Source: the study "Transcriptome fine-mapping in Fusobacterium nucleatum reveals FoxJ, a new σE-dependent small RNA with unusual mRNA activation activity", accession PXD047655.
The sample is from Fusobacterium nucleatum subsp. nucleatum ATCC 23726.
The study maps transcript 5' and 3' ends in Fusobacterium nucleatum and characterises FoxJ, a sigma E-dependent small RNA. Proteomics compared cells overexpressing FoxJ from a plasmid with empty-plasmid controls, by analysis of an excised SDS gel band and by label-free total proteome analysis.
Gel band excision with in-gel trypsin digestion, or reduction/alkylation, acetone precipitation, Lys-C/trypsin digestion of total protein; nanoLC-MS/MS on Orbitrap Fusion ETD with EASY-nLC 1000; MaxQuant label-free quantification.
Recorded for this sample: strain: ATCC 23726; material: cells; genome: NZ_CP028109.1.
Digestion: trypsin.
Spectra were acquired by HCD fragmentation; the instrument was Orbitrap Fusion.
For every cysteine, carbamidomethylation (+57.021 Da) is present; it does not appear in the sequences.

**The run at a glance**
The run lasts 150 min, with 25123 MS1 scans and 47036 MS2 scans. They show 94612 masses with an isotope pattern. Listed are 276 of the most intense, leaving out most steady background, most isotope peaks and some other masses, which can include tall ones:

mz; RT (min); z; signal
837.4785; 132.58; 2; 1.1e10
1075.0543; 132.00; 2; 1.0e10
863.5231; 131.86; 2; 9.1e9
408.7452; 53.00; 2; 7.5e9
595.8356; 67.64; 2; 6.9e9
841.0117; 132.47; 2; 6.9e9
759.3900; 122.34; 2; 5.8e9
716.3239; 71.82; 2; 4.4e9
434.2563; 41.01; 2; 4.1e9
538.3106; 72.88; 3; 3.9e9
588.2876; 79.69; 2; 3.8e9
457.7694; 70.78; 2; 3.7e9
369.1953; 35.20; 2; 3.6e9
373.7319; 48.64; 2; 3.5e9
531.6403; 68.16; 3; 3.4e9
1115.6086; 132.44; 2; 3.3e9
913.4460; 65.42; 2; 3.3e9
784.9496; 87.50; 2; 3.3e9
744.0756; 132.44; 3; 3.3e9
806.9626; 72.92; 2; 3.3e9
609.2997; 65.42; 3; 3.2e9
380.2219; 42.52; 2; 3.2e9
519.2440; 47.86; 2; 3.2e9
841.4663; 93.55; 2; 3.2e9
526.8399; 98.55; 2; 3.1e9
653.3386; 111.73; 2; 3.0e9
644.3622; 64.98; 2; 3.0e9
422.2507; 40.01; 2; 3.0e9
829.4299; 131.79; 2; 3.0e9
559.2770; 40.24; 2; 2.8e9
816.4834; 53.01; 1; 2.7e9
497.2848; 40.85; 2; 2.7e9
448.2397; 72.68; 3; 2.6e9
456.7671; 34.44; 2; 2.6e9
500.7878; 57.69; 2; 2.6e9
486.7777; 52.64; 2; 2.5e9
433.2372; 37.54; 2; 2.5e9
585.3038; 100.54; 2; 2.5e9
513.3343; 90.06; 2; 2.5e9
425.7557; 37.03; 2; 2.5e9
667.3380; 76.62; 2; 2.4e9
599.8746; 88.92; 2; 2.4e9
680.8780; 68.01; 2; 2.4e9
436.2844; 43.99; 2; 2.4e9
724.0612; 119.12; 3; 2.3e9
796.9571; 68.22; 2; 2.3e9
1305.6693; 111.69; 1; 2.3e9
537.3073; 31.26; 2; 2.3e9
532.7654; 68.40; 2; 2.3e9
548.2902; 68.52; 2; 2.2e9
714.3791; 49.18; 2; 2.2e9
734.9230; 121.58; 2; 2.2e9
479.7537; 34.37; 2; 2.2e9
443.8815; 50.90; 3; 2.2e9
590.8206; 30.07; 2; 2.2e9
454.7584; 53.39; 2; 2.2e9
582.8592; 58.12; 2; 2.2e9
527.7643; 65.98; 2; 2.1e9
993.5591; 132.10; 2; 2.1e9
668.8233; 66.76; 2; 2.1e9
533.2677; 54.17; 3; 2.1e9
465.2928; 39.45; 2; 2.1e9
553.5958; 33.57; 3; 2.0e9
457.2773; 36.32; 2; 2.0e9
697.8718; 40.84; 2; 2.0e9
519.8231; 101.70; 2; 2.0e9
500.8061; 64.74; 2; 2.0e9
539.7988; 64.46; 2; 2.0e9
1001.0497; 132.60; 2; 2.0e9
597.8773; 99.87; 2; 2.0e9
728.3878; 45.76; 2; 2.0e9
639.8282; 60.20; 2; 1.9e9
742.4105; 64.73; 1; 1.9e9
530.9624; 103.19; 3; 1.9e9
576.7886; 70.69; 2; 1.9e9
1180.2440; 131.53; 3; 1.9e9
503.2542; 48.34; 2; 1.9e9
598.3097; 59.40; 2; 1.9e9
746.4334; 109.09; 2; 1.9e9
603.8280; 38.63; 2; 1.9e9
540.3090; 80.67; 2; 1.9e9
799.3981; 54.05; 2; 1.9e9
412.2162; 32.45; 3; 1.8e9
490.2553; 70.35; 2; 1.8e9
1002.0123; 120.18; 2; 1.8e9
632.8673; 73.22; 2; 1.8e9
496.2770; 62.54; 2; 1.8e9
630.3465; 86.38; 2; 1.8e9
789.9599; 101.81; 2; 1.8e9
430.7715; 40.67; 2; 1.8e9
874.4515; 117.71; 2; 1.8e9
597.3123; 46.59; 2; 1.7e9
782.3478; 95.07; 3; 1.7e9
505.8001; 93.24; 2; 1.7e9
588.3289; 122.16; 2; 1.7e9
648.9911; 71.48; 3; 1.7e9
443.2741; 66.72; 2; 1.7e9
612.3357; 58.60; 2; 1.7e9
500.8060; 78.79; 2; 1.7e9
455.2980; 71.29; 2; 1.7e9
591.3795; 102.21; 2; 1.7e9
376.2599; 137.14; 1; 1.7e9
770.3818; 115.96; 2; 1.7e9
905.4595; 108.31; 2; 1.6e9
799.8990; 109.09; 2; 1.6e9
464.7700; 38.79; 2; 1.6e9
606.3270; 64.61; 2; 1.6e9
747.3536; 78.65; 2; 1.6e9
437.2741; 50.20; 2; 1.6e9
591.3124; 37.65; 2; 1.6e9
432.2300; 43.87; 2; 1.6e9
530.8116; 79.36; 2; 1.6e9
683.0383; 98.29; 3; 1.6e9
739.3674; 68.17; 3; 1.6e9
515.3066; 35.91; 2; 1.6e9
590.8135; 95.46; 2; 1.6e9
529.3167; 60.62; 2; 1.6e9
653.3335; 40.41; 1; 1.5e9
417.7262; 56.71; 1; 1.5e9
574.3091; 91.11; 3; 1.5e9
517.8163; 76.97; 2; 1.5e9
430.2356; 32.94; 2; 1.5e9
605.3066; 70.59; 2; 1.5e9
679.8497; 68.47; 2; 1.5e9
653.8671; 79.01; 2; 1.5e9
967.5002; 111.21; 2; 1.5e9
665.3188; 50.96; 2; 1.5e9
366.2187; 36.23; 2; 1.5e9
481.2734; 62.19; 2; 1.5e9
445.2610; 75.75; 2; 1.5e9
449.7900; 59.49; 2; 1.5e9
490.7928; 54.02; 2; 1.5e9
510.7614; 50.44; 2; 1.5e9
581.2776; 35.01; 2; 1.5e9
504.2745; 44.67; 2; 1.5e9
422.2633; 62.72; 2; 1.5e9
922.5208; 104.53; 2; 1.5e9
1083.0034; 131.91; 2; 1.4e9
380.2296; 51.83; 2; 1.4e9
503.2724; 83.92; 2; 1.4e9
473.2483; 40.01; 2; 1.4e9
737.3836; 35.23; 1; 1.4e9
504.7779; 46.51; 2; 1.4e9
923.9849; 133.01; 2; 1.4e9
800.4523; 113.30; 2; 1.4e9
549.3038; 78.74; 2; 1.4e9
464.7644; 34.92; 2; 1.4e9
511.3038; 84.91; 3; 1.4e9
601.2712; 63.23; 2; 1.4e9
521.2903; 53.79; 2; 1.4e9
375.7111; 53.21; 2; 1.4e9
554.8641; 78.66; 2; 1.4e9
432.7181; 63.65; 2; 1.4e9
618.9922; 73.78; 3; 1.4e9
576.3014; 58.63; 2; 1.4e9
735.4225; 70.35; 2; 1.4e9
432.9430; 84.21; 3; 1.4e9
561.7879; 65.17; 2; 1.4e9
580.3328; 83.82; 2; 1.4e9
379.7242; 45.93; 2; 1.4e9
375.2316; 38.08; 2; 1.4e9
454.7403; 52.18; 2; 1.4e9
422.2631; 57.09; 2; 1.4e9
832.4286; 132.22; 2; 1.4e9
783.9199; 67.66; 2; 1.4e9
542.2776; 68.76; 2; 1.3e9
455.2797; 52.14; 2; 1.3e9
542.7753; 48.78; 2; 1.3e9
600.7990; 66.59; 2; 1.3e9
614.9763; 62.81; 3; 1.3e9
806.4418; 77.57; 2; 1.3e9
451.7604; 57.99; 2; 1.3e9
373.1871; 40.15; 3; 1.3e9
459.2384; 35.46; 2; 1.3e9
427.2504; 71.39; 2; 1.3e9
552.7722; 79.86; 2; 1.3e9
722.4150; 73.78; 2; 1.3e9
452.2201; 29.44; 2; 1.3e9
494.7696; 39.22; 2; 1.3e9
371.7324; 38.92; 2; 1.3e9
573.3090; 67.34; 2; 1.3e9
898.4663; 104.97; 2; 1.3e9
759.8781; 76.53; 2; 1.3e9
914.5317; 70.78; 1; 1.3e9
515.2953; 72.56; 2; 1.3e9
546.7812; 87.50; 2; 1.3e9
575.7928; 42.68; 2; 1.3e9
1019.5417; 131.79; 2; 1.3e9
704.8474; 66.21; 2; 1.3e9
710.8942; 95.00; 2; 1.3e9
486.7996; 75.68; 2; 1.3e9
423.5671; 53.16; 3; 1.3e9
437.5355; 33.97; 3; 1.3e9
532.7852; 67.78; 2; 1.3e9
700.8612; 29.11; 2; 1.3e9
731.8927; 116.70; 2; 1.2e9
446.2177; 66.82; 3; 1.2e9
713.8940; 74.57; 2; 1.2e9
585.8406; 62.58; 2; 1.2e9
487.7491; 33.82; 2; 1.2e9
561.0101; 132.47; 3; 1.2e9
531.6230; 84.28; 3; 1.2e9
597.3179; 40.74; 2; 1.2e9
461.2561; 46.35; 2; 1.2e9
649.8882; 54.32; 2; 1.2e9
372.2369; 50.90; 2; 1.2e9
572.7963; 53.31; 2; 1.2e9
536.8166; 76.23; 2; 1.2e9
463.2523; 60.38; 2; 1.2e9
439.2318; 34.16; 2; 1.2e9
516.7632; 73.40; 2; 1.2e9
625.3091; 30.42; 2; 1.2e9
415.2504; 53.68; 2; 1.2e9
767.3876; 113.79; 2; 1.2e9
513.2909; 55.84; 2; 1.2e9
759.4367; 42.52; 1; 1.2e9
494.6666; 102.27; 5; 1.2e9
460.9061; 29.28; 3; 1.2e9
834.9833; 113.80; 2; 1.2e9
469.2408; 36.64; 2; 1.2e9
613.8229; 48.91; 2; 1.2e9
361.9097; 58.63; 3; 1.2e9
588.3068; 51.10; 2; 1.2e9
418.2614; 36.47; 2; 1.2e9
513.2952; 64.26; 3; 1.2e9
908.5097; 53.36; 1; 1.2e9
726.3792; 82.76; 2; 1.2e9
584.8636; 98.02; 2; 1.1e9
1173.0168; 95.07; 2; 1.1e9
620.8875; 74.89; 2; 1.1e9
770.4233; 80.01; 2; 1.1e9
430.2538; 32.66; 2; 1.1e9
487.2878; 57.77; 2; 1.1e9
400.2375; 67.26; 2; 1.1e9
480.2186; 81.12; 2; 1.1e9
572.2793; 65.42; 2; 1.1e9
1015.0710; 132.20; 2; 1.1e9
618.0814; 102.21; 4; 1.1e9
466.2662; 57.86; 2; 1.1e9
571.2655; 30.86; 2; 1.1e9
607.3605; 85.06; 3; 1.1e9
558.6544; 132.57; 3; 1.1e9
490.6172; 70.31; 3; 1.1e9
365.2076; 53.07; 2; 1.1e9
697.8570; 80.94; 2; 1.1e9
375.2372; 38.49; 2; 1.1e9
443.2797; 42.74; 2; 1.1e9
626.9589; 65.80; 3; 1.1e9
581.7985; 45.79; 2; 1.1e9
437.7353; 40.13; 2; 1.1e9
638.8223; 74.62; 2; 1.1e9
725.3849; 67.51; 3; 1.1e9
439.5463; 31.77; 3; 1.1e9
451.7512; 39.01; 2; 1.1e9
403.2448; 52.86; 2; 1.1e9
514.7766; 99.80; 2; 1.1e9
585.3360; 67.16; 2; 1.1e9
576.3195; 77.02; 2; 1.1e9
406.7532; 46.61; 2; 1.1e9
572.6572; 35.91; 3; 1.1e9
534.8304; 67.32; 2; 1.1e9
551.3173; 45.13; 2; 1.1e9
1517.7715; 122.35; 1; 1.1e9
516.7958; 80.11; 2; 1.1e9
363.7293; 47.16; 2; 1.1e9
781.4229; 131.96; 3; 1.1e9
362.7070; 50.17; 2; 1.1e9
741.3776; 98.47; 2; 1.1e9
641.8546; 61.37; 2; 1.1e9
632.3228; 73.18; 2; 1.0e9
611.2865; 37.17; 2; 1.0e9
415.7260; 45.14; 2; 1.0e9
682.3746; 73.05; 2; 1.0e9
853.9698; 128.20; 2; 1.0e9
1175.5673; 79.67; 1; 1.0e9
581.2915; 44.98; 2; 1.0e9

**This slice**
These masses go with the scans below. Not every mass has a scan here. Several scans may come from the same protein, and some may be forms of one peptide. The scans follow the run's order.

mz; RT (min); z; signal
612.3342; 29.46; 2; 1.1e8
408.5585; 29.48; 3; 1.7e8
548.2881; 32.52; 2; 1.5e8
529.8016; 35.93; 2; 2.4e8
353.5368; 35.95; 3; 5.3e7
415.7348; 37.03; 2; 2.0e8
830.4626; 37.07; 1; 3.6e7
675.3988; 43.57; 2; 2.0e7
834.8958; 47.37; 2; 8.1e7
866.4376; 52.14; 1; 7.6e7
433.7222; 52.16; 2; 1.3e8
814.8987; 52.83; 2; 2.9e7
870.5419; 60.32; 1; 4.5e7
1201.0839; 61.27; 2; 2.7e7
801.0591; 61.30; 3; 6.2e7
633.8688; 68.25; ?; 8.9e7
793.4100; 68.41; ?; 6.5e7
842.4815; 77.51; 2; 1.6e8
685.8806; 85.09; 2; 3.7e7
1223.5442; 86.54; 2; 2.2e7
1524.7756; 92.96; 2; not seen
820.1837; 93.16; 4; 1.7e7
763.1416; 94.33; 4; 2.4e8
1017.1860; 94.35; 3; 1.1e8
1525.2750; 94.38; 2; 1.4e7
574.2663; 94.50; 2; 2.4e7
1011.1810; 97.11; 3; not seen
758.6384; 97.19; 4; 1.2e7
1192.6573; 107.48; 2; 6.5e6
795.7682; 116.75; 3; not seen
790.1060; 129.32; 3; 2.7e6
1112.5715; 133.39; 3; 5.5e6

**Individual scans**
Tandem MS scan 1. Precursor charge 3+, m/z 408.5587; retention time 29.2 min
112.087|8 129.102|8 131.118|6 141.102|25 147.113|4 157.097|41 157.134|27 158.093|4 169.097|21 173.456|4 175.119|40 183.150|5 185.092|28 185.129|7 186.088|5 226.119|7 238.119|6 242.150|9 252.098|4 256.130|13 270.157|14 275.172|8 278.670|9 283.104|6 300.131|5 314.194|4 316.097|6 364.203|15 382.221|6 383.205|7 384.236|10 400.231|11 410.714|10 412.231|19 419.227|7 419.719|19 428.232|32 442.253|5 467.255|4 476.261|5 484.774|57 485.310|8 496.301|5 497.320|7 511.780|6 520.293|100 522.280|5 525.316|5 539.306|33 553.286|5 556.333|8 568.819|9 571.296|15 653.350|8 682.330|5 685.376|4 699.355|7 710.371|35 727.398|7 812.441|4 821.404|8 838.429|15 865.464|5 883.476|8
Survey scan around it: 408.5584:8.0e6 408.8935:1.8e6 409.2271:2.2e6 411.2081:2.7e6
Ion assignments:
112.087: imm(R-NH3)
141.102: internal-PA-CO
157.097: a2
157.134: internal-AL-CO
158.093: y1-NH3
169.097: internal-PA
175.119: y1
185.092: b2
185.129: internal-AL
186.088: internal-QG
226.119: internal-PQ
238.119: b3-H2O
242.150: internal-LQ
256.130: b3
270.157: y4-NH3++
278.670: y4++
300.131: internal-QGN
314.194: y2-NH3
364.203: y6++
382.221: internal-PQR
419.719: y7-NH3++
428.232: y7++
442.253: y3-NH3
476.261: y8-NH3++
484.774: y8++
511.780: y9-NH3++
520.293: y9++
539.306: y4-NH3
556.333: y4
568.819: y10++
653.350: y5-NH3
710.371: y6-NH3
727.398: y6
838.429: y7-NH3
Best candidate: SPALQGNPQRR
P(correct): 0.99

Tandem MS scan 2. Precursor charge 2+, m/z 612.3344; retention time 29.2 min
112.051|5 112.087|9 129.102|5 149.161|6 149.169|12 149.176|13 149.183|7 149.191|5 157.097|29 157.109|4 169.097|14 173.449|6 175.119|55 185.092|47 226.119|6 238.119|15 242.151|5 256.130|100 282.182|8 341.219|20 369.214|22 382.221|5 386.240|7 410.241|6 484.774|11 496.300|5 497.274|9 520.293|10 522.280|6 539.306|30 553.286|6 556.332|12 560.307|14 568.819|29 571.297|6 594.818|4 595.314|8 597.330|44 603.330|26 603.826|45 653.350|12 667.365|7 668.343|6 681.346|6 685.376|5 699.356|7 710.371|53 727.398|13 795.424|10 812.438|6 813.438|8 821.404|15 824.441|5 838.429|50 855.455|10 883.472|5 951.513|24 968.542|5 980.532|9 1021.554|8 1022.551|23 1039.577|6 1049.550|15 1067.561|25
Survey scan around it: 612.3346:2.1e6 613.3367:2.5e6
The same neutral mass as scan 1, in a different charge state and at about the same time. Recurring here: that scan's b2, b3, y1, y4, y6, y8++, y9++ and y10++.
Ion assignments:
112.087: imm(R-NH3)
157.097: a2
157.109: y1-H2O
169.097: internal-PA
175.119: y1
185.092: b2
226.119: internal-PQ
238.119: b3-H2O
242.151: internal-LQ
256.130: b3
282.182: internal-PAL
341.219: a4
369.214: b4
382.221: internal-PQR
410.241: internal-PALQ
484.774: y8++
497.274: b5
520.293: y9++
539.306: y4-NH3
556.332: y4
560.307: y10-NH3++
568.819: y10++
603.330: precursor-H2O++
603.826: precursor-NH3++
653.350: y5-NH3
668.343: b7
710.371: y6-NH3
727.398: y6
838.429: y7-NH3
855.455: y7
951.513: y8-NH3
968.542: y8
1021.554: a10
1022.551: y9-NH3
1039.577: y9
1049.550: b10
Best candidate: SPALQGNPQRR
P(correct): 0.99

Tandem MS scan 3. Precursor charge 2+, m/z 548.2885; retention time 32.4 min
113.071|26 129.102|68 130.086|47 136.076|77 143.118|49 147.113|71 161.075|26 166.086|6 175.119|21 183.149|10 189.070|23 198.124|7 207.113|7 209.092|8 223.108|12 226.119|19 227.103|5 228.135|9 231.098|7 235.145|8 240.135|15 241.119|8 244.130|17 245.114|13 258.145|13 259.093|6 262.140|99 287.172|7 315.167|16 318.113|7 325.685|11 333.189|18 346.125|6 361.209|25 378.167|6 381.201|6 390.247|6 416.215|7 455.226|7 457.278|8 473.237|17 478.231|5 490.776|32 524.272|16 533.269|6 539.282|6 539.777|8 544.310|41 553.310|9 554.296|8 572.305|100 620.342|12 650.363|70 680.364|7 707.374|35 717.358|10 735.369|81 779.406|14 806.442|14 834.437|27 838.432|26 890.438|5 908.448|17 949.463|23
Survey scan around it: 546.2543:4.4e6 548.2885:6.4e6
Ion assignments:
129.102: y1-H2O
130.086: y1-NH3
136.076: imm(Y)
147.113: y1
226.119: b2-H2O
227.103: b2-NH3
244.130: b2
245.114: y2-NH3
262.140: y2
287.172: internal-KGT
361.209: y3
378.167: internal-YVD
490.776: y9++
524.272: y4
539.282: precursor-H2O++
539.777: precursor-NH3++
544.310: a6
554.296: b6-H2O
572.305: b6
707.374: a7
717.358: b7-H2O
735.369: b7
806.442: a8
834.437: b8
949.463: b9
Best candidate: DKGTGIYVDK
P(correct): 0.90

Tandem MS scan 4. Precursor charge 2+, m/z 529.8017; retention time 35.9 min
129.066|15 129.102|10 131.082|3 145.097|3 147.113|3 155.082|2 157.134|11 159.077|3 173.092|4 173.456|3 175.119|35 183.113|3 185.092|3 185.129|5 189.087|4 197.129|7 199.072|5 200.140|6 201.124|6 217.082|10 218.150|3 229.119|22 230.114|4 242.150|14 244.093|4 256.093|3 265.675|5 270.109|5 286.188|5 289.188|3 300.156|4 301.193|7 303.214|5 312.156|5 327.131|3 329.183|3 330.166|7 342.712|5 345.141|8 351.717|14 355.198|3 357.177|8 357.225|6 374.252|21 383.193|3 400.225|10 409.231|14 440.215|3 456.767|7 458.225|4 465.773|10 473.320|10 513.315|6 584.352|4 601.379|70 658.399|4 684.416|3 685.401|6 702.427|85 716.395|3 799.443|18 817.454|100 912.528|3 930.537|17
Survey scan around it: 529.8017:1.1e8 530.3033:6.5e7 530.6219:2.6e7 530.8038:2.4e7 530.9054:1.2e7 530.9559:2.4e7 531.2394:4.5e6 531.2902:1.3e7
Ion assignments:
129.066: b2
145.097: internal-TA-CO
155.082: internal-TA-H2O
157.134: internal-AL-CO
173.092: internal-TA
175.119: y1
185.129: internal-AL
189.087: internal-DT-CO
199.072: internal-DT-H2O
200.140: internal-AK
201.124: internal-LD-CO
217.082: internal-DT
229.119: internal-LD
230.114: internal-TAG
242.150: b3
265.675: y5++
286.188: y2-NH3
300.156: internal-ALD
301.193: y6++
303.214: y2
312.156: internal-LDT-H2O
329.183: a4
330.166: internal-LDT
342.712: y7-H2O++
345.141: internal-DTAG
351.717: y7++
357.177: b4
357.225: y3-NH3
374.252: y3
400.225: y8-H2O++
409.231: y8++
440.215: b5-H2O
456.767: y9-H2O++
458.225: b5
465.773: y9++
473.320: y4
513.315: y5-NH3
584.352: y6-NH3
601.379: y6
684.416: y7-H2O
685.401: y7-NH3
702.427: y7
799.443: y8-H2O
817.454: y8
912.528: y9-H2O
930.537: y9
Best candidate: GALDTAGVAKR
P(correct): 0.99

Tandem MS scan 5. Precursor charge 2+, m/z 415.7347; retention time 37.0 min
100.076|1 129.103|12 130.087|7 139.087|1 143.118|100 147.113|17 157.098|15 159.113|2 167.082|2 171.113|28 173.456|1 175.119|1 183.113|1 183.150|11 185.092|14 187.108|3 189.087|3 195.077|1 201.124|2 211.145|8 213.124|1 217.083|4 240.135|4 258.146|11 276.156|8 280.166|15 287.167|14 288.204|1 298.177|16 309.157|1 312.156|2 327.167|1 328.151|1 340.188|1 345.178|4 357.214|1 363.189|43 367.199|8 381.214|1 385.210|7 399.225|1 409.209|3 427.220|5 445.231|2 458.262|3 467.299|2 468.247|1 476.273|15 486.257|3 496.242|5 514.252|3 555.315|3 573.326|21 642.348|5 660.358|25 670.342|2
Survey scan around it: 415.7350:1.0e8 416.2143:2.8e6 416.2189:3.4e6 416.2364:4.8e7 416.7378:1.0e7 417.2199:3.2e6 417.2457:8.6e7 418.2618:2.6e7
Ion assignments:
129.103: y1-H2O
130.087: y1-NH3
143.118: a2
147.113: y1
157.098: internal-SP-CO
159.113: internal-VS-CO
167.082: internal-SP-H2O
171.113: b2
183.113: internal-LS-H2O
183.150: internal-PL-CO
185.092: internal-SP
187.108: internal-VS
189.087: internal-SE-CO
201.124: internal-LS
211.145: internal-PL
217.083: internal-SE
240.135: b3-H2O
258.146: b3
276.156: y2
280.166: internal-SPL-H2O
287.167: y5++
298.177: internal-SPL
345.178: y3-H2O
363.189: y3
385.210: internal-SPLS
427.220: internal-PLSE
458.262: y4-H2O
476.273: y4
555.315: b6
573.326: y5
642.348: y6-H2O
660.358: y6
Best candidate: AVSPLSEK
P(correct): 0.99

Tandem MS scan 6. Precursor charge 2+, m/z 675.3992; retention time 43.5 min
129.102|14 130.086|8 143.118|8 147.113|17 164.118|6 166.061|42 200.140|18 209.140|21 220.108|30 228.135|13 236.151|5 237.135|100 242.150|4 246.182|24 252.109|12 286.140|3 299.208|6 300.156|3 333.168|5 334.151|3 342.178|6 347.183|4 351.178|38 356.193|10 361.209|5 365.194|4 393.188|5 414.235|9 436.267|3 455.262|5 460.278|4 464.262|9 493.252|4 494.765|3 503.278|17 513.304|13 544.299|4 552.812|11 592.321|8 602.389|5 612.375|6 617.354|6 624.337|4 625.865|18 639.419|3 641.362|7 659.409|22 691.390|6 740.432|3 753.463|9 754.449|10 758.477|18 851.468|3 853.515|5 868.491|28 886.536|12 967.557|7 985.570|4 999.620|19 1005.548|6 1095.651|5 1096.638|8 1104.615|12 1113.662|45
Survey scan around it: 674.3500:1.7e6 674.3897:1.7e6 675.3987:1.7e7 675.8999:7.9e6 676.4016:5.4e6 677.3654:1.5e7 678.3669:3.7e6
Ion assignments:
129.102: y1-H2O
130.086: y1-NH3
147.113: y1
246.182: y2
347.183: b3-H2O
361.209: y3
365.194: b3
460.278: y4
544.299: b10-NH3++
552.812: b10++
1104.615: b10
Best candidate: IHNLQVGKVDVK
P(correct): 0.80
Lower-ranked matches: INHLQVGKVDVK 0.05
These differ by one swap of neighbours.

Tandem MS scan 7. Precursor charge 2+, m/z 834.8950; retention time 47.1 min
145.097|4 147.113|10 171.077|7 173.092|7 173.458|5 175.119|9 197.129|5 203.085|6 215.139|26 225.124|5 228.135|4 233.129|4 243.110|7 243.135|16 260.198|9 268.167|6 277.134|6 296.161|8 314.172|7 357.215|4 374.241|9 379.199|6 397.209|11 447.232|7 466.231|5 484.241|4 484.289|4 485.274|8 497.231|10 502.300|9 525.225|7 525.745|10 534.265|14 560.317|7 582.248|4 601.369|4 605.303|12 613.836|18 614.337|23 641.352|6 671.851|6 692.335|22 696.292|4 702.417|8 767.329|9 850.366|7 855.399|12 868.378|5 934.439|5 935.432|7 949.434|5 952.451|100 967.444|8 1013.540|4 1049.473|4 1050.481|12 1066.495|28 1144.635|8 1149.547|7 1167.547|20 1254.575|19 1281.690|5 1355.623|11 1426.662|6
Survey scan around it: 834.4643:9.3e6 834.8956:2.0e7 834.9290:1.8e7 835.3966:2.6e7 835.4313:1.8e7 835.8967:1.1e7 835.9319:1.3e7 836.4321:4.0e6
Ion assignments:
145.097: internal-AT-CO
173.092: internal-AT
175.119: y1
215.139: a2
225.124: b2-H2O
243.135: b2
296.161: b3-H2O
314.172: b3
397.209: b4-H2O
447.232: y4
484.241: b5-H2O
534.265: y5
605.303: y6
692.335: y7
855.399: y8
934.439: y9-H2O
935.432: y9-NH3
952.451: y9
1049.473: y10-NH3
1066.495: y10
1167.547: y11
1254.575: y12
1355.623: y13
1426.662: y14
Best candidate: ELATSTNPYSASSNAR
P(correct): 0.99
Further peaks fit a co-eluting peptide: MAGQHGNATVTVQNLK (2+), giving y1 147.113, b2 203.085, y2 260.198, y3 374.241, y4 502.300, b5 525.225, b6 582.248, y5 601.369, b7 696.292, y6 702.417, b8 767.329, b9 868.378, b10 967.444, y11 1144.635, y12 1281.690

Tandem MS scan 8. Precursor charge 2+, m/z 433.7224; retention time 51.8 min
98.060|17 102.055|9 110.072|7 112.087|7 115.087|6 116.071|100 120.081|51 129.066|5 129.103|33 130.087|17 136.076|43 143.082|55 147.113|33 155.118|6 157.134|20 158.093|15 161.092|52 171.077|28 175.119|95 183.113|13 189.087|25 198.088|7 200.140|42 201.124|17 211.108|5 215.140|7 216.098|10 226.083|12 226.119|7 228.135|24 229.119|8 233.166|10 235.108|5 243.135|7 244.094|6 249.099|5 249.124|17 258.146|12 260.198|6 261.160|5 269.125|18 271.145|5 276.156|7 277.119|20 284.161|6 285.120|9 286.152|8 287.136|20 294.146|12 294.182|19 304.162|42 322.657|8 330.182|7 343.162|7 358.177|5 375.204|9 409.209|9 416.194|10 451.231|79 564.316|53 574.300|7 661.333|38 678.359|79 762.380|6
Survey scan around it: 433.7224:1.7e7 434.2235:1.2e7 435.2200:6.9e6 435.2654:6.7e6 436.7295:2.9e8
Ion assignments:
102.055: imm(E)
112.087: imm(R-NH3)
120.081: imm(F)
158.093: y1-NH3
161.092: a2
171.077: b2-H2O
175.119: y1
189.087: b2
198.088: internal-TN-H2O
200.140: internal-NL-CO
216.098: internal-TN
228.135: internal-NL
233.166: internal-LF-CO
249.124: internal-FE-CO
261.160: internal-LF
277.119: internal-FE
285.120: b3-H2O
286.152: y2-H2O
287.136: y2-NH3
304.162: y2
375.204: internal-NLF
451.231: y3
564.316: y4
661.333: y5-NH3
678.359: y5
762.380: y6-NH3
Best candidate: STNLFER
P(correct): 0.99

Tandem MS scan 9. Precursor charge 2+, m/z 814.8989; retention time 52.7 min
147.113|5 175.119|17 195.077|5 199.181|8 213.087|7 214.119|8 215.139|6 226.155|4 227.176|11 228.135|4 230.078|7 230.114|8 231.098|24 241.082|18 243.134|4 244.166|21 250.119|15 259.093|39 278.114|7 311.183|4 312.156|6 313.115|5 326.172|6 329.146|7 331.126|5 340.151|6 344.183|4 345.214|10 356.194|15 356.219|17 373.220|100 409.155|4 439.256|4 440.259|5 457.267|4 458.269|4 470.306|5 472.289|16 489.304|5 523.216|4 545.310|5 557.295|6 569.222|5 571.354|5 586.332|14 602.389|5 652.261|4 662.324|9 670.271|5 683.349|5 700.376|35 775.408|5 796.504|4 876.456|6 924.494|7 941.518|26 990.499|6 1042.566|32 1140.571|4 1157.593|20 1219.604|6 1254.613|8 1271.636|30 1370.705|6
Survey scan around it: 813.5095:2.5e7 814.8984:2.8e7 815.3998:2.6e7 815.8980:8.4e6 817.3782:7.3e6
Ion assignments:
175.119: y1
214.119: internal-VN
228.135: internal-LN
230.078: internal-ND
230.114: internal-TQ
231.098: a2
241.082: b2-H2O
259.093: b2
313.115: internal-NDT-H2O
329.146: internal-VND
331.126: internal-NDT
340.151: b3-H2O
356.194: y3-NH3
373.220: y3
472.289: y4
569.222: b5-H2O
586.332: y5
670.271: b6-H2O
683.349: y6-NH3
700.376: y6
924.494: y8-NH3
941.518: y8
1042.566: y9
1140.571: y10-NH3
1157.593: y10
1254.613: y11-NH3
1271.636: y11
1370.705: y12
Best candidate: EEVNDTQLNNVPTR
P(correct): 0.99

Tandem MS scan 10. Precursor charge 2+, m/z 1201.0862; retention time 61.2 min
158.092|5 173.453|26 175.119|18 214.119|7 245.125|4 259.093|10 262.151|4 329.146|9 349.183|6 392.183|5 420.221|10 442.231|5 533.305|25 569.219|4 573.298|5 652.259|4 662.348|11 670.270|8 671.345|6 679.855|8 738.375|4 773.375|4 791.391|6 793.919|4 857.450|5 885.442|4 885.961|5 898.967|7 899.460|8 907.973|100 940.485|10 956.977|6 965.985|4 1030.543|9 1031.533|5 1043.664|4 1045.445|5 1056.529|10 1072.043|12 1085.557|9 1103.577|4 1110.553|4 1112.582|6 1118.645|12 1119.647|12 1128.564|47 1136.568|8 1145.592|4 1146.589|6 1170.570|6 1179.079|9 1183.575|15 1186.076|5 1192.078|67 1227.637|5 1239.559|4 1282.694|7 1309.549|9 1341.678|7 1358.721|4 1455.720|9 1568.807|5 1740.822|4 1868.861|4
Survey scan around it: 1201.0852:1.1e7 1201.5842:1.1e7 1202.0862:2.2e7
Against scan 9, this peptide measures about 772.37 Da heavier. Recurring here: that scan's b2 and y1. Moved by the same mass: that scan's y3 to 1145.592 (y10 here).
Ion assignments:
158.092: y1-NH3
175.119: y1
214.119: internal-VN
245.125: y2-NH3
259.093: b2
262.151: y2
329.146: internal-VND
349.183: y3
420.221: y4
533.305: y5
569.219: b5-H2O
573.298: y10++
662.348: y6
670.270: b6-H2O
671.345: y12-NH3++
679.855: y12++
773.375: y7-H2O
791.391: y7
857.450: y15++
898.967: y16-H2O++
899.460: y16-NH3++
907.973: y16++
956.977: y17-NH3++
1072.043: y19++
1128.564: y10-NH3
1136.568: y20++
1145.592: y10
1146.589: y10 M+1
1192.078: precursor-H2O++
1227.637: y11-NH3
1239.559: b11-NH3
1341.678: y12-NH3
1455.720: y13-NH3
1568.807: y14-NH3
1868.861: b16
Best candidate: EEVNDTQLNNVPTREEIASSR
P(correct): 0.99

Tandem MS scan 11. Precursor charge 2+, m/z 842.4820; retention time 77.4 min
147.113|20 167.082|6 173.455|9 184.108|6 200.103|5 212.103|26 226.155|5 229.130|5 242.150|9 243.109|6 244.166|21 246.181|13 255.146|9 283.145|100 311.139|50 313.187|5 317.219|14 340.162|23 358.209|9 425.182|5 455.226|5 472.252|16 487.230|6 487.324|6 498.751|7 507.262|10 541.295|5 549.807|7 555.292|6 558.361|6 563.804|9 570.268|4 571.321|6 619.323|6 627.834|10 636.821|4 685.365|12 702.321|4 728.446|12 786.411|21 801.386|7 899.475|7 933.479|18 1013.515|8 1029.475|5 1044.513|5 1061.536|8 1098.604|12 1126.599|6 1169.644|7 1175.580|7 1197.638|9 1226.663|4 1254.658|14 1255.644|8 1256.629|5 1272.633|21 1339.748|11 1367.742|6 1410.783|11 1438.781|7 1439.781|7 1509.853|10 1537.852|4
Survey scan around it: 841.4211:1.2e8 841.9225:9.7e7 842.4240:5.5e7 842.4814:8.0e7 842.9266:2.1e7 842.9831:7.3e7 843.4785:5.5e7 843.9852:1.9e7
Ion assignments:
147.113: y1
242.150: b2
246.181: y2
313.187: internal-AGLA
317.219: y3
487.324: y5
498.751: b8-NH3++
507.262: b8++
555.292: b9-NH3++
558.361: y6
563.804: b9++
619.323: b11-NH3++
627.834: b11++
899.475: b7
1013.515: b8
1098.604: a9
1126.599: b9
1169.644: a10
1197.638: b10
1226.663: a11
1254.658: b11
1339.748: a12
1367.742: b12
1410.783: a13
1438.781: b13
1439.781: b13 M+1
1509.853: a14
1537.852: b14
Best candidate: [+42.0106]-AKTNKWQNIAGLAVK
P(correct): 0.60
Lower-ranked matches: AK[+42.0106]TNKWQNIAGLAVK 0.05
Too few site-determining ions to place the modification firmly.

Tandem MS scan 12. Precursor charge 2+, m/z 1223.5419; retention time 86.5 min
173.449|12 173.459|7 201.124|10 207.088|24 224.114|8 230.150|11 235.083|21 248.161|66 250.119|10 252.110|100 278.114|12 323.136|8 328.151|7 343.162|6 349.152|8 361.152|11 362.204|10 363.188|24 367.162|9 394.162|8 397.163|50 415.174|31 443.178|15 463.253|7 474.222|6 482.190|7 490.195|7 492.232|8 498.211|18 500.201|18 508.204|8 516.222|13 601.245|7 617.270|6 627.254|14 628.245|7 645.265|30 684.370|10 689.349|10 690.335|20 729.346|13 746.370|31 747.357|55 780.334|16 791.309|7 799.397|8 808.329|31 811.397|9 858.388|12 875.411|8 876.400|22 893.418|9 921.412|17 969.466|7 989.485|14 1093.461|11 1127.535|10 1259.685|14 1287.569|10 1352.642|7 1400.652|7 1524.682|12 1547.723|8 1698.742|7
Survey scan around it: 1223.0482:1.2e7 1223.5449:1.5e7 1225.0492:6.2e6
Ion assignments: -
Best candidate: unknown
Some peaks fit a peptide that may have been co-isolated: DLNNKVDVFICGTGTGGSFSGTAK (2+), giving b3 343.162, y5 463.253, b6 684.370, b7 799.397, y9 811.397, y11 969.466, y13 1127.535, y14 1287.569, y15 1400.652, y16 1547.723

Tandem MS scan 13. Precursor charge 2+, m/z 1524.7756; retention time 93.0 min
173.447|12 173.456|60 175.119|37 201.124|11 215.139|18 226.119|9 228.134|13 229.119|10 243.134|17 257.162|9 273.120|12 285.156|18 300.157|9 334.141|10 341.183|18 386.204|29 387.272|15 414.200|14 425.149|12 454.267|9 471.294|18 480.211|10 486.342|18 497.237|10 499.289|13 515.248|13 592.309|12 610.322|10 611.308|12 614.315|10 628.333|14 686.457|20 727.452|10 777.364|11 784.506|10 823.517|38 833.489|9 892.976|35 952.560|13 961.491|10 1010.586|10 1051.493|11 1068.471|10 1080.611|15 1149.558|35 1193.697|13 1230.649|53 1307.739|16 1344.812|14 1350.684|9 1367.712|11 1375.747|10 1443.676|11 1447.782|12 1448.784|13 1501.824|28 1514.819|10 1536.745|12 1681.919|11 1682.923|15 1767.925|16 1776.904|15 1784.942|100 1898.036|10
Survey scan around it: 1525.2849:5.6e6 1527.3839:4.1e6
Ion assignments:
175.119: y1
201.124: internal-VT
215.139: b2
228.134: internal-NL
229.119: internal-EV
243.134: internal-IE
257.162: y2-NH3
273.120: internal-TNG
285.156: internal-NGI
300.157: internal-GIE
386.204: b4
387.272: y3
414.200: internal-NGIE
425.149: internal-TCY
471.294: a5
486.342: y4
499.289: b5
610.322: b6-H2O
611.308: b6-NH3
628.333: b6
686.457: y6
823.517: y7
892.976: y16++
952.560: y8
1080.611: y9
1193.697: y10
1307.739: y11
1501.824: y13
1767.925: y16-NH3
1784.942: y16
1898.036: y17
Best candidate: LTNGIEVTCYIPGEGHNLQEHSIVLVR
P(correct): 0.90

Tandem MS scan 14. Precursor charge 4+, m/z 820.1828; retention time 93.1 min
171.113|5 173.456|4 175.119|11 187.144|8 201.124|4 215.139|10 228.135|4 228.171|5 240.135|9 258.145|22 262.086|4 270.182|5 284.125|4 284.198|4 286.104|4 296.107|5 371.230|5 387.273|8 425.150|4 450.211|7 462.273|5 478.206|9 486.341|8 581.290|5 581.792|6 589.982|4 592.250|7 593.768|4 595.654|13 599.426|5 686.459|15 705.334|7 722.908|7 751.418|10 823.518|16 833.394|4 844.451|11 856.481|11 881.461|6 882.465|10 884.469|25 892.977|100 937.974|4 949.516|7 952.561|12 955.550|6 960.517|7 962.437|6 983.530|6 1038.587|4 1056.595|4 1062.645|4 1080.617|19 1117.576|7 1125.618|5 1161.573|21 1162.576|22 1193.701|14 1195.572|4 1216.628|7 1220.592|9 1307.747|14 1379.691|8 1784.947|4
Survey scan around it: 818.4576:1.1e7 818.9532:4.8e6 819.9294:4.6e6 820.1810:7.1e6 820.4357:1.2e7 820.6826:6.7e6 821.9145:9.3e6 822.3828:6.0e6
Ion assignments:
171.113: internal-GI
175.119: y1
187.144: internal-LT-CO
201.124: internal-VT
215.139: internal-LT
228.135: internal-NL
228.171: b2
262.086: internal-TC
284.125: internal-PGE
387.273: y3
425.150: internal-TCY
478.206: internal-PGEGH
486.341: y4
592.250: internal-PGEGHN
595.654: y16+++
599.426: y5
686.459: y6
722.908: y12++
751.418: y13++
823.518: y7
844.451: y15++
856.481: b8
884.469: y16-NH3++
892.977: y16++
949.516: y17++
952.561: y8
955.550: b9
1038.587: b10-H2O
1056.595: b10
1080.617: y9
1193.701: y10
1216.628: b11
1307.747: y11
1379.691: b12
1784.947: y16
Best candidate: VKLTN[+0.9840]GIEVTCYIPGEGHNLQEHSIVLVR isolated at M+1
P(correct): 0.90

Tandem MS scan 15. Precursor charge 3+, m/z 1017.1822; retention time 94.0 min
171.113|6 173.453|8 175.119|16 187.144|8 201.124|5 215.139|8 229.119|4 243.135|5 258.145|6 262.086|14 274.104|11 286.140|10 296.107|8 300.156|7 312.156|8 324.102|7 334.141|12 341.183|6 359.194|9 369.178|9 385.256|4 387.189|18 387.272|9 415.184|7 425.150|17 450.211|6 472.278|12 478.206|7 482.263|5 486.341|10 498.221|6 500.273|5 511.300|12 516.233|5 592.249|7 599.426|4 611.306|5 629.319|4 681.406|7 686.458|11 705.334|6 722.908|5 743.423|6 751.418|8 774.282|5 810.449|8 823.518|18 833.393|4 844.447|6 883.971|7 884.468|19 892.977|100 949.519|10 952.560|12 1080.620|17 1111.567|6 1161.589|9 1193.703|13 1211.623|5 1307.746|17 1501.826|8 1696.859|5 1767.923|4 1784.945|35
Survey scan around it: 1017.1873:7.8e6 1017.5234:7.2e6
Compared with scan 13, the neutral mass is about 0.99 Da heavier. The peaks in common include that scan's y7, y8, y9, y10, y11, y13, y16 and y16++. Shifted by that mass: that scan's b4 to 387.189, b5 to 500.273, b6 to 629.319.
Ion assignments:
171.113: internal-GI
175.119: y1
187.144: a2
201.124: internal-VT
215.139: b2
229.119: internal-EV
243.135: internal-IE
262.086: internal-TC
274.104: internal-TN[+0.9840]G
286.140: internal-N[+0.9840]GI
296.107: internal-CY-CO
300.156: internal-GIE
312.156: b3-H2O
324.102: internal-CY
359.194: a4
369.178: b4-H2O
387.189: b4
387.272: y3
415.184: internal-N[+0.9840]GIE
425.150: internal-TCY
472.278: a5
478.206: internal-PGEGH
482.263: b5-H2O
486.341: y4
500.273: b5
592.249: internal-PGEGHN
599.426: y5
611.306: b6-H2O
629.319: b6
686.458: y6
722.908: y12++
751.418: y13++
823.518: y7
844.447: y15++
883.971: y16-H2O++
884.468: y16-NH3++
892.977: y16++
949.519: y17++
952.560: y8
1080.620: y9
1161.589: y20++
1193.703: y10
1307.746: y11
1501.826: y13
1767.923: y16-NH3
1784.945: y16
Best candidate: LTN[+0.9840]GIEVTCYIPGEGHNLQEHSIVLVR
P(correct): 0.98

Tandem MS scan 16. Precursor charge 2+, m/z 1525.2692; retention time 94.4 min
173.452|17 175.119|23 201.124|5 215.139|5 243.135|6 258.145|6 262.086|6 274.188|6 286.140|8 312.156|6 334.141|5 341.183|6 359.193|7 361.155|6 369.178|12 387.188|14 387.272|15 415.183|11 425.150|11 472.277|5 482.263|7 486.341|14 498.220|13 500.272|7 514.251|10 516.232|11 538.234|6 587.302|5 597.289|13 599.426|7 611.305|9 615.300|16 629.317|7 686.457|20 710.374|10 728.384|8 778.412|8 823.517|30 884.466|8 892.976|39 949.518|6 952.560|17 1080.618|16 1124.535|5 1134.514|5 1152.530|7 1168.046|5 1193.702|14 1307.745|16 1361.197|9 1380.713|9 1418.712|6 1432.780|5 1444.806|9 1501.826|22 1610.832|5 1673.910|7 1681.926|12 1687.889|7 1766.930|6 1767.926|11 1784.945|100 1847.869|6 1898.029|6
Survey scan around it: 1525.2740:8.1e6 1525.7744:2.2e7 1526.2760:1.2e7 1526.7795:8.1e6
Same neutral mass as scan 15, in a different charge state and at about the same time. Shared peaks include that scan's y8, y9, y10, y11, y13, y16, y16++ and y17++.
Ion assignments:
175.119: y1
201.124: internal-VT
215.139: b2
243.135: internal-IE
262.086: internal-TC
274.188: y2
286.140: internal-N[+0.9840]GI
312.156: b3-H2O
359.193: a4
361.155: internal-VTC
369.178: b4-H2O
387.188: b4
387.272: y3
415.183: internal-N[+0.9840]GIE
425.150: internal-TCY
472.277: a5
482.263: b5-H2O
486.341: y4
500.272: b5
538.234: internal-TCYI
599.426: y5
611.305: b6-H2O
629.317: b6
686.457: y6
710.374: b7-H2O
728.384: b7
823.517: y7
884.466: y16-NH3++
892.976: y16++
949.518: y17++
952.560: y8
1080.618: y9
1124.535: a10
1134.514: b10-H2O
1152.530: b10
1193.702: y10
1307.745: y11
1444.806: y12
1501.826: y13
1687.889: y15
1766.930: y16-H2O
1767.926: y16-NH3
1784.945: y16
1898.029: y17
Best candidate: LTN[+0.9840]GIEVTCYIPGEGHNLQEHSIVLVR
P(correct): 0.95

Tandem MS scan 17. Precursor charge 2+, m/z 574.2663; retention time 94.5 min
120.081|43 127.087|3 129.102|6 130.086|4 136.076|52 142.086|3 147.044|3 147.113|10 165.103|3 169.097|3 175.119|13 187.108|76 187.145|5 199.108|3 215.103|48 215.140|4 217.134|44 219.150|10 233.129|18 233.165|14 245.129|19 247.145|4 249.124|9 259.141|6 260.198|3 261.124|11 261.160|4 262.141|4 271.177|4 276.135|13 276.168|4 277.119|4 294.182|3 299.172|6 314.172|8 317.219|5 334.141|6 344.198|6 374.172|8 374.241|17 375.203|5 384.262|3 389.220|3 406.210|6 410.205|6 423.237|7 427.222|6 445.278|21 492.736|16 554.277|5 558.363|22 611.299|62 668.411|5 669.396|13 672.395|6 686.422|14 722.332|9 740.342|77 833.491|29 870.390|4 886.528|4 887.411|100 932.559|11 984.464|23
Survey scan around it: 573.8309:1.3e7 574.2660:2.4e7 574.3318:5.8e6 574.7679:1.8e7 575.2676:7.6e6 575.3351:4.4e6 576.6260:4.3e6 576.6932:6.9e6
Ion assignments:
120.081: imm(F)
136.076: imm(Y)
175.119: y1
217.134: internal-PF-CO
233.129: a2
245.129: internal-PF
249.124: internal-FT
259.141: y2-NH3
261.124: b2
276.168: y2
277.119: internal-FE
334.141: internal-FEG
374.172: internal-PFE
406.210: y3-NH3
423.237: y3
492.736: y8++
554.277: y4
611.299: y5
722.332: y6-H2O
740.342: y6
870.390: y7-NH3
887.411: y7
984.464: y8
Best candidate: YPFEGMFTR
P(correct): 0.99

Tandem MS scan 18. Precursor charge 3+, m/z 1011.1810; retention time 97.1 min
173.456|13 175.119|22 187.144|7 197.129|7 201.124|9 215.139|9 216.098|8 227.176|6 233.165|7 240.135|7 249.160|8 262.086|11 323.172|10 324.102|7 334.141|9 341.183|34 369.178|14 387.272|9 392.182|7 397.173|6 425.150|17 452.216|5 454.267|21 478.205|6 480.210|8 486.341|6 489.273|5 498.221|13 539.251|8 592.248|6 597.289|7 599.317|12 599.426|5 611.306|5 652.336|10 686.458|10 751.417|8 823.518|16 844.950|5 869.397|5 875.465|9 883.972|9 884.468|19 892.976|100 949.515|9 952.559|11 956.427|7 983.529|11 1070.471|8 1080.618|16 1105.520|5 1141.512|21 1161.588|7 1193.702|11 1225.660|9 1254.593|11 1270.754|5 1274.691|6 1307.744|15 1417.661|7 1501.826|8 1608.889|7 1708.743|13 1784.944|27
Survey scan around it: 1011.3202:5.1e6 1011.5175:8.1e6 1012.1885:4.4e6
Compared with scan 13, the neutral mass is about 17.02 Da lighter. The peaks in common include scan 13's y7, y8, y9, y10, y11, y13, y16 and y16++. Moved by the same mass: that scan's b6 to 611.306.
Ion assignments:
175.119: y1
187.144: a2
197.129: b2-H2O
201.124: internal-VT
215.139: b2
262.086: internal-TC
324.102: internal-CY
341.183: a4
369.178: b4
387.272: y3
397.173: internal-N[-17.0265]GIE
425.150: internal-TCY
478.205: internal-PGEGH
486.341: y4
592.248: internal-PGEGHN
599.426: y5
611.306: b6
686.458: y6
751.417: y13++
823.518: y7
883.972: y16-H2O++
884.468: y16-NH3++
892.976: y16++
949.515: y17++
952.559: y8
1080.618: y9
1161.588: y20++
1193.702: y10
1307.744: y11
1501.826: y13
1784.944: y16
Best candidate: LTN[-17.0265]GIEVTCYIPGEGHNLQEHSIVLVR
P(correct): 0.70

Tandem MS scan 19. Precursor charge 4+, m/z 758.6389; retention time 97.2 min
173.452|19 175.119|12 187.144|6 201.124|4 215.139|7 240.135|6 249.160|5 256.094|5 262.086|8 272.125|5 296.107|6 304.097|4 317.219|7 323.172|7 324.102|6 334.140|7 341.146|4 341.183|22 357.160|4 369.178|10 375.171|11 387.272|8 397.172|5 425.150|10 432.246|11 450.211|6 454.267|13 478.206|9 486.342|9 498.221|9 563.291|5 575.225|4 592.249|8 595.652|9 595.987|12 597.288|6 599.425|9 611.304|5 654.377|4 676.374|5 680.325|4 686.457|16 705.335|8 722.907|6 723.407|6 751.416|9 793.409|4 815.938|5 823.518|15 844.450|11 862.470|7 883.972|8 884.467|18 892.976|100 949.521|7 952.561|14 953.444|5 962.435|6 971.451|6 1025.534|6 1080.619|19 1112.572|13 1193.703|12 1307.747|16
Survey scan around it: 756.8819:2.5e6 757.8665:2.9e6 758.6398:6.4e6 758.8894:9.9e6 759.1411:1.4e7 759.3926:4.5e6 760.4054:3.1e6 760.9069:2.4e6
Relative to scan 13, this peptide measures about 17.01 Da lighter. Recurring here: that scan's y4, y6, y7, y8, y9, y10, y11 and y16++.
Ion assignments:
175.119: y1
187.144: a2
201.124: internal-VT
215.139: b2
256.094: internal-TN[-17.0265]G
262.086: internal-TC
296.107: internal-CY-CO
324.102: internal-CY
341.146: internal-PGEG
341.183: a4
369.178: b4
387.272: y3
397.172: internal-N[-17.0265]GIE
425.150: internal-TCY
478.206: internal-PGEGH
486.342: y4
592.249: internal-PGEGHN
595.652: y16+++
595.987: y16+++ M+1
599.425: y5
611.304: b6
654.377: y11++
686.457: y6
722.907: y12++
723.407: y12++ M+1
751.416: y13++
793.409: b8-H2O
815.938: y14++
823.518: y7
844.450: y15++
883.972: y16-H2O++
884.467: y16-NH3++
892.976: y16++
949.521: y17++
952.561: y8
953.444: b9-H2O
971.451: b9
1080.619: y9
1193.703: y10
1307.747: y11
Best candidate: LTN[-17.0265]GIEVTCYIPGEGHNLQEHSIVLVR
P(correct): 0.70

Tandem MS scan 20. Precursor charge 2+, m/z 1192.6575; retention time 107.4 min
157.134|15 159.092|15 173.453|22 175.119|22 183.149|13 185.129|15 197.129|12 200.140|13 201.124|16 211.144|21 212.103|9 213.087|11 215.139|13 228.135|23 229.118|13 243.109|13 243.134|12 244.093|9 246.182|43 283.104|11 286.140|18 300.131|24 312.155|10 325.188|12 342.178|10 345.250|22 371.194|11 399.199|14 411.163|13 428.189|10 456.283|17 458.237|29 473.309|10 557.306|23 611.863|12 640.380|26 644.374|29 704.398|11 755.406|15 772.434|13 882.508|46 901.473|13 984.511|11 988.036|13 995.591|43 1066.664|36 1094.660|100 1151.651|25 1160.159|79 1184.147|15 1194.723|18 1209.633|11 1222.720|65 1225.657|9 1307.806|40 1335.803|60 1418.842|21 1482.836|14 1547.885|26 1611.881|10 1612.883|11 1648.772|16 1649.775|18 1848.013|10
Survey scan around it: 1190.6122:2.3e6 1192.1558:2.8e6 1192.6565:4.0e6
Ion assignments:
157.134: a2
185.129: b2
200.140: internal-VQ-CO
215.139: internal-LE-CO
228.135: internal-VQ
243.109: internal-NQ
243.134: internal-LE
246.182: y2
300.131: internal-QGN
342.178: internal-NQV
345.250: y3
371.194: b4
399.199: internal-GNQV
428.189: internal-QGNQ
456.283: y4-NH3
473.309: y4
611.863: b11++
640.380: b6
644.374: y6
755.406: y7-NH3
772.434: y7
882.508: b8
901.473: y8
984.511: y9-CH4SO
995.591: b9
1066.664: a10
1094.660: b10
1160.159: precursor-CH4SO++
1194.723: a11
1222.720: b11
1225.657: y11-CH4SO
1307.806: a12
1335.803: b12
1418.842: b13-CH4SO
1482.836: b13
1547.885: b14-CH4SO
1611.881: b14
1612.883: b14 M+1
Best candidate: ALEGLRLELVQLM[+15.9949]EQGNQVVK isolated at M+1
P(correct): 0.90

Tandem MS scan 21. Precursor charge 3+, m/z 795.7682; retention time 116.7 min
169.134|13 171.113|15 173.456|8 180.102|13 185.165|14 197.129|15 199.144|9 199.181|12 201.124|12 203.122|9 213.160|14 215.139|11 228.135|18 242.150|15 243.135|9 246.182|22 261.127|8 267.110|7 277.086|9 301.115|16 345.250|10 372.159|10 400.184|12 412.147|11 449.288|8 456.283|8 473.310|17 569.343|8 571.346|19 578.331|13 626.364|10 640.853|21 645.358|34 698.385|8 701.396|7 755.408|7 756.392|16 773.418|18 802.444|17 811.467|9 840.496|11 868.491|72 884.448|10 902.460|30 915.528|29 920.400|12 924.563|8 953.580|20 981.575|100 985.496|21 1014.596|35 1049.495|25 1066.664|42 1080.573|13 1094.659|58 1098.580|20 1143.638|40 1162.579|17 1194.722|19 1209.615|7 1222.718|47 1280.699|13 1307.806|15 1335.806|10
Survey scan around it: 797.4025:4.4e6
Ion assignments:
171.113: b2
199.144: internal-VV
215.139: internal-LE-CO
228.135: internal-QV
242.150: internal-IQ
243.135: internal-LE
246.182: y2
261.127: internal-LM[+15.9949]
277.086: internal-M[+15.9949]E
301.115: internal-QGD
345.250: y3
400.184: internal-GDQV
456.283: y4-NH3
473.310: y4
626.364: b6
645.358: y6
755.408: y7-H2O
756.392: y7-NH3
773.418: y7
840.496: a8
868.491: b8
884.448: y8-H2O
902.460: y8
953.580: a9
981.575: b9
985.496: y9-CH4SO
1049.495: y9
1066.664: a10
1094.659: b10
1098.580: y10-CH4SO
1162.579: y10
1194.722: a11
1222.718: b11
1307.806: a12
1335.806: b12
Best candidate: GLEGLRLELIQLM[+15.9949]EQGDQVVK isolated at M+1
P(correct): 0.99

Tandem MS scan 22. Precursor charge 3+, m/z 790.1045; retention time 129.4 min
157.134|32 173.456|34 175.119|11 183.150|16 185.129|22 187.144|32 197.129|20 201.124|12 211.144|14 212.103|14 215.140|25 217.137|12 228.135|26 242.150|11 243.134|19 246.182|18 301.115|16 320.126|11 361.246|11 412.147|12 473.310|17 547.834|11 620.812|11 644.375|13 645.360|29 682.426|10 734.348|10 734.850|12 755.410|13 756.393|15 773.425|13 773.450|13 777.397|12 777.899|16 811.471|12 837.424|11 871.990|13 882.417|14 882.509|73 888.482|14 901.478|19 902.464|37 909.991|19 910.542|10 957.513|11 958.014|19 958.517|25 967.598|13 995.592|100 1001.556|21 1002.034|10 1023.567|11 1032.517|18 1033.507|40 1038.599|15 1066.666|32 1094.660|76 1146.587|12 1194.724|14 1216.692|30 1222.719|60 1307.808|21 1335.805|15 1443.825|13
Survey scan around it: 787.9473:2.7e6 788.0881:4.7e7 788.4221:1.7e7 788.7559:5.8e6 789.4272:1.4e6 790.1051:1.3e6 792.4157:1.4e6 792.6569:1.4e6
Ion assignments:
246.182: y2
301.115: internal-QGD
473.310: y4
547.834: b10++
645.360: y6
755.410: y7-H2O
756.393: y7-NH3
773.425: y7
902.464: y8
1033.507: y9
1066.666: a10
1094.660: b10
1146.587: y10
1194.724: a11
1222.719: b11
1307.808: a12
1335.805: b12
Best candidate: GLEGLRLELIQLMEQGDQVVK
P(correct): 0.55
Lower-ranked matches: ALEGLRLELVQLMEQGNQVVK isolated at M+1 0.35
More than one peptide fits the precursor and some of the fragments.

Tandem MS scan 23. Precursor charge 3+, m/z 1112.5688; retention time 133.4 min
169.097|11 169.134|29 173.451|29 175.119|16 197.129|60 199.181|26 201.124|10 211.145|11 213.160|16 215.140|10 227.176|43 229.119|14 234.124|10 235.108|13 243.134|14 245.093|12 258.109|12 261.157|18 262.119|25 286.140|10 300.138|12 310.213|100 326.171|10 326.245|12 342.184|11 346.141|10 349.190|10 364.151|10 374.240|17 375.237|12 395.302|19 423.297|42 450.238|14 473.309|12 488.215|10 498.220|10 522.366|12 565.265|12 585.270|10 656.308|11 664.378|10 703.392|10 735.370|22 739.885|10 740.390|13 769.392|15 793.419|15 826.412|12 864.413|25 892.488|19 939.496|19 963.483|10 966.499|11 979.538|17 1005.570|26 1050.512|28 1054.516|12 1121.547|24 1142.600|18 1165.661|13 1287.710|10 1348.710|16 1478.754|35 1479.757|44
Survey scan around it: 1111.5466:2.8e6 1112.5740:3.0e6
Ion assignments: -
Best candidate: unknown

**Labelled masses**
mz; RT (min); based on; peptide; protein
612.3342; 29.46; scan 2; SPALQGNPQRR; rpsL
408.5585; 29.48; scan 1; SPALQGNPQRR; rpsL
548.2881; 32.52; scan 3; DKGTGIYVDK; a variant or close relative of Autotransporter domain-containing protein (D5RDX9)
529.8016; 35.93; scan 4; GALDTAGVAKR; rpsL
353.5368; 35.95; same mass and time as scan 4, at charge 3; GALDTAGVAKR; rpsL
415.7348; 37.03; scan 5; AVSPLSEK; Autotransporter domain-containing protein (D5RDX9)
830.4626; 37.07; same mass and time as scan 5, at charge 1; AVSPLSEK; Autotransporter domain-containing protein (D5RDX9)
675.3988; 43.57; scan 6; IHNLQVGKVDVK (uncertain); a variant or close relative of Autotransporter domain-containing protein (D5RDX9), if the peptide is right
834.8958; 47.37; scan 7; ELATSTNPYSASSNAR; Autotransporter domain-containing protein (D5RDX9)
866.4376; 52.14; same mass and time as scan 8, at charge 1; STNLFER; Autotransporter domain-containing protein (D5RDX9)
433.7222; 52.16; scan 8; STNLFER; Autotransporter domain-containing protein (D5RDX9)
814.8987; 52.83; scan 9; EEVNDTQLNNVPTR; Autotransporter domain-containing protein (D5RDX9)
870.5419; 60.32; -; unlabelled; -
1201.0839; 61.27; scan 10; EEVNDTQLNNVPTREEIASSR; Autotransporter domain-containing protein (D5RDX9)
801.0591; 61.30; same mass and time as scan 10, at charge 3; EEVNDTQLNNVPTREEIASSR; Autotransporter domain-containing protein (D5RDX9)
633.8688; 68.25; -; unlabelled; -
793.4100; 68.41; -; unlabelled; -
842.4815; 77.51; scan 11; [+42.0106]-AKTNKWQNIAGLAVK (uncertain); a variant or close relative of Autotransporter domain-containing protein (D5RDX9), if the peptide is right
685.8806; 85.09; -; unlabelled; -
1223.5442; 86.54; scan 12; unlabelled; -
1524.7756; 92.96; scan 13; LTNGIEVTCYIPGEGHNLQEHSIVLVR; rpsL
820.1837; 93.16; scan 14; VKLTN[+0.9840]GIEVTCYIPGEGHNLQEHSIVLVR isolated at M+1; rpsL
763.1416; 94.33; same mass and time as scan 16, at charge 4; LTN[+0.9840]GIEVTCYIPGEGHNLQEHSIVLVR; rpsL
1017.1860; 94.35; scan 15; LTN[+0.9840]GIEVTCYIPGEGHNLQEHSIVLVR; rpsL
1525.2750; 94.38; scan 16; LTN[+0.9840]GIEVTCYIPGEGHNLQEHSIVLVR; rpsL
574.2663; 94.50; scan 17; YPFEGMFTR; Autotransporter domain-containing protein (D5RDX9)
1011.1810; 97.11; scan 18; LTN[-17.0265]GIEVTCYIPGEGHNLQEHSIVLVR (uncertain); rpsL, if the peptide is right
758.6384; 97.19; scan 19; LTN[-17.0265]GIEVTCYIPGEGHNLQEHSIVLVR (uncertain); rpsL, if the peptide is right
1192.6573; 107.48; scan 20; ALEGLRLELVQLM[+15.9949]EQGNQVVK isolated at M+1; Autotransporter beta-domain protein (D5RDJ8)
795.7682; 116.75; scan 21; GLEGLRLELIQLM[+15.9949]EQGDQVVK isolated at M+1; Autotransporter domain-containing protein (D5RDX9)
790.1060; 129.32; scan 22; GLEGLRLELIQLMEQGDQVVK (uncertain); Autotransporter domain-containing protein (D5RDX9), if the peptide is right
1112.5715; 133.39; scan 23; unlabelled; -

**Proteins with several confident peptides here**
- Scans 1, 2, 4, 13, 14, 15 and 16: 4 peptides of Small ribosomal subunit protein uS12 (rpsL, Q8RIL9). These scans cover residues 21-31, 55-83 and 100-110 of its 122 residues. Scans 18 and 19 may belong here too.
- Scans 3, 5, 7, 8, 9, 10, 17 and 21: 8 peptides of Autotransporter domain-containing protein (HMPREF0397_1414, D5RDX9) or of its close relatives. Scans 6, 11 and 22 may belong here too.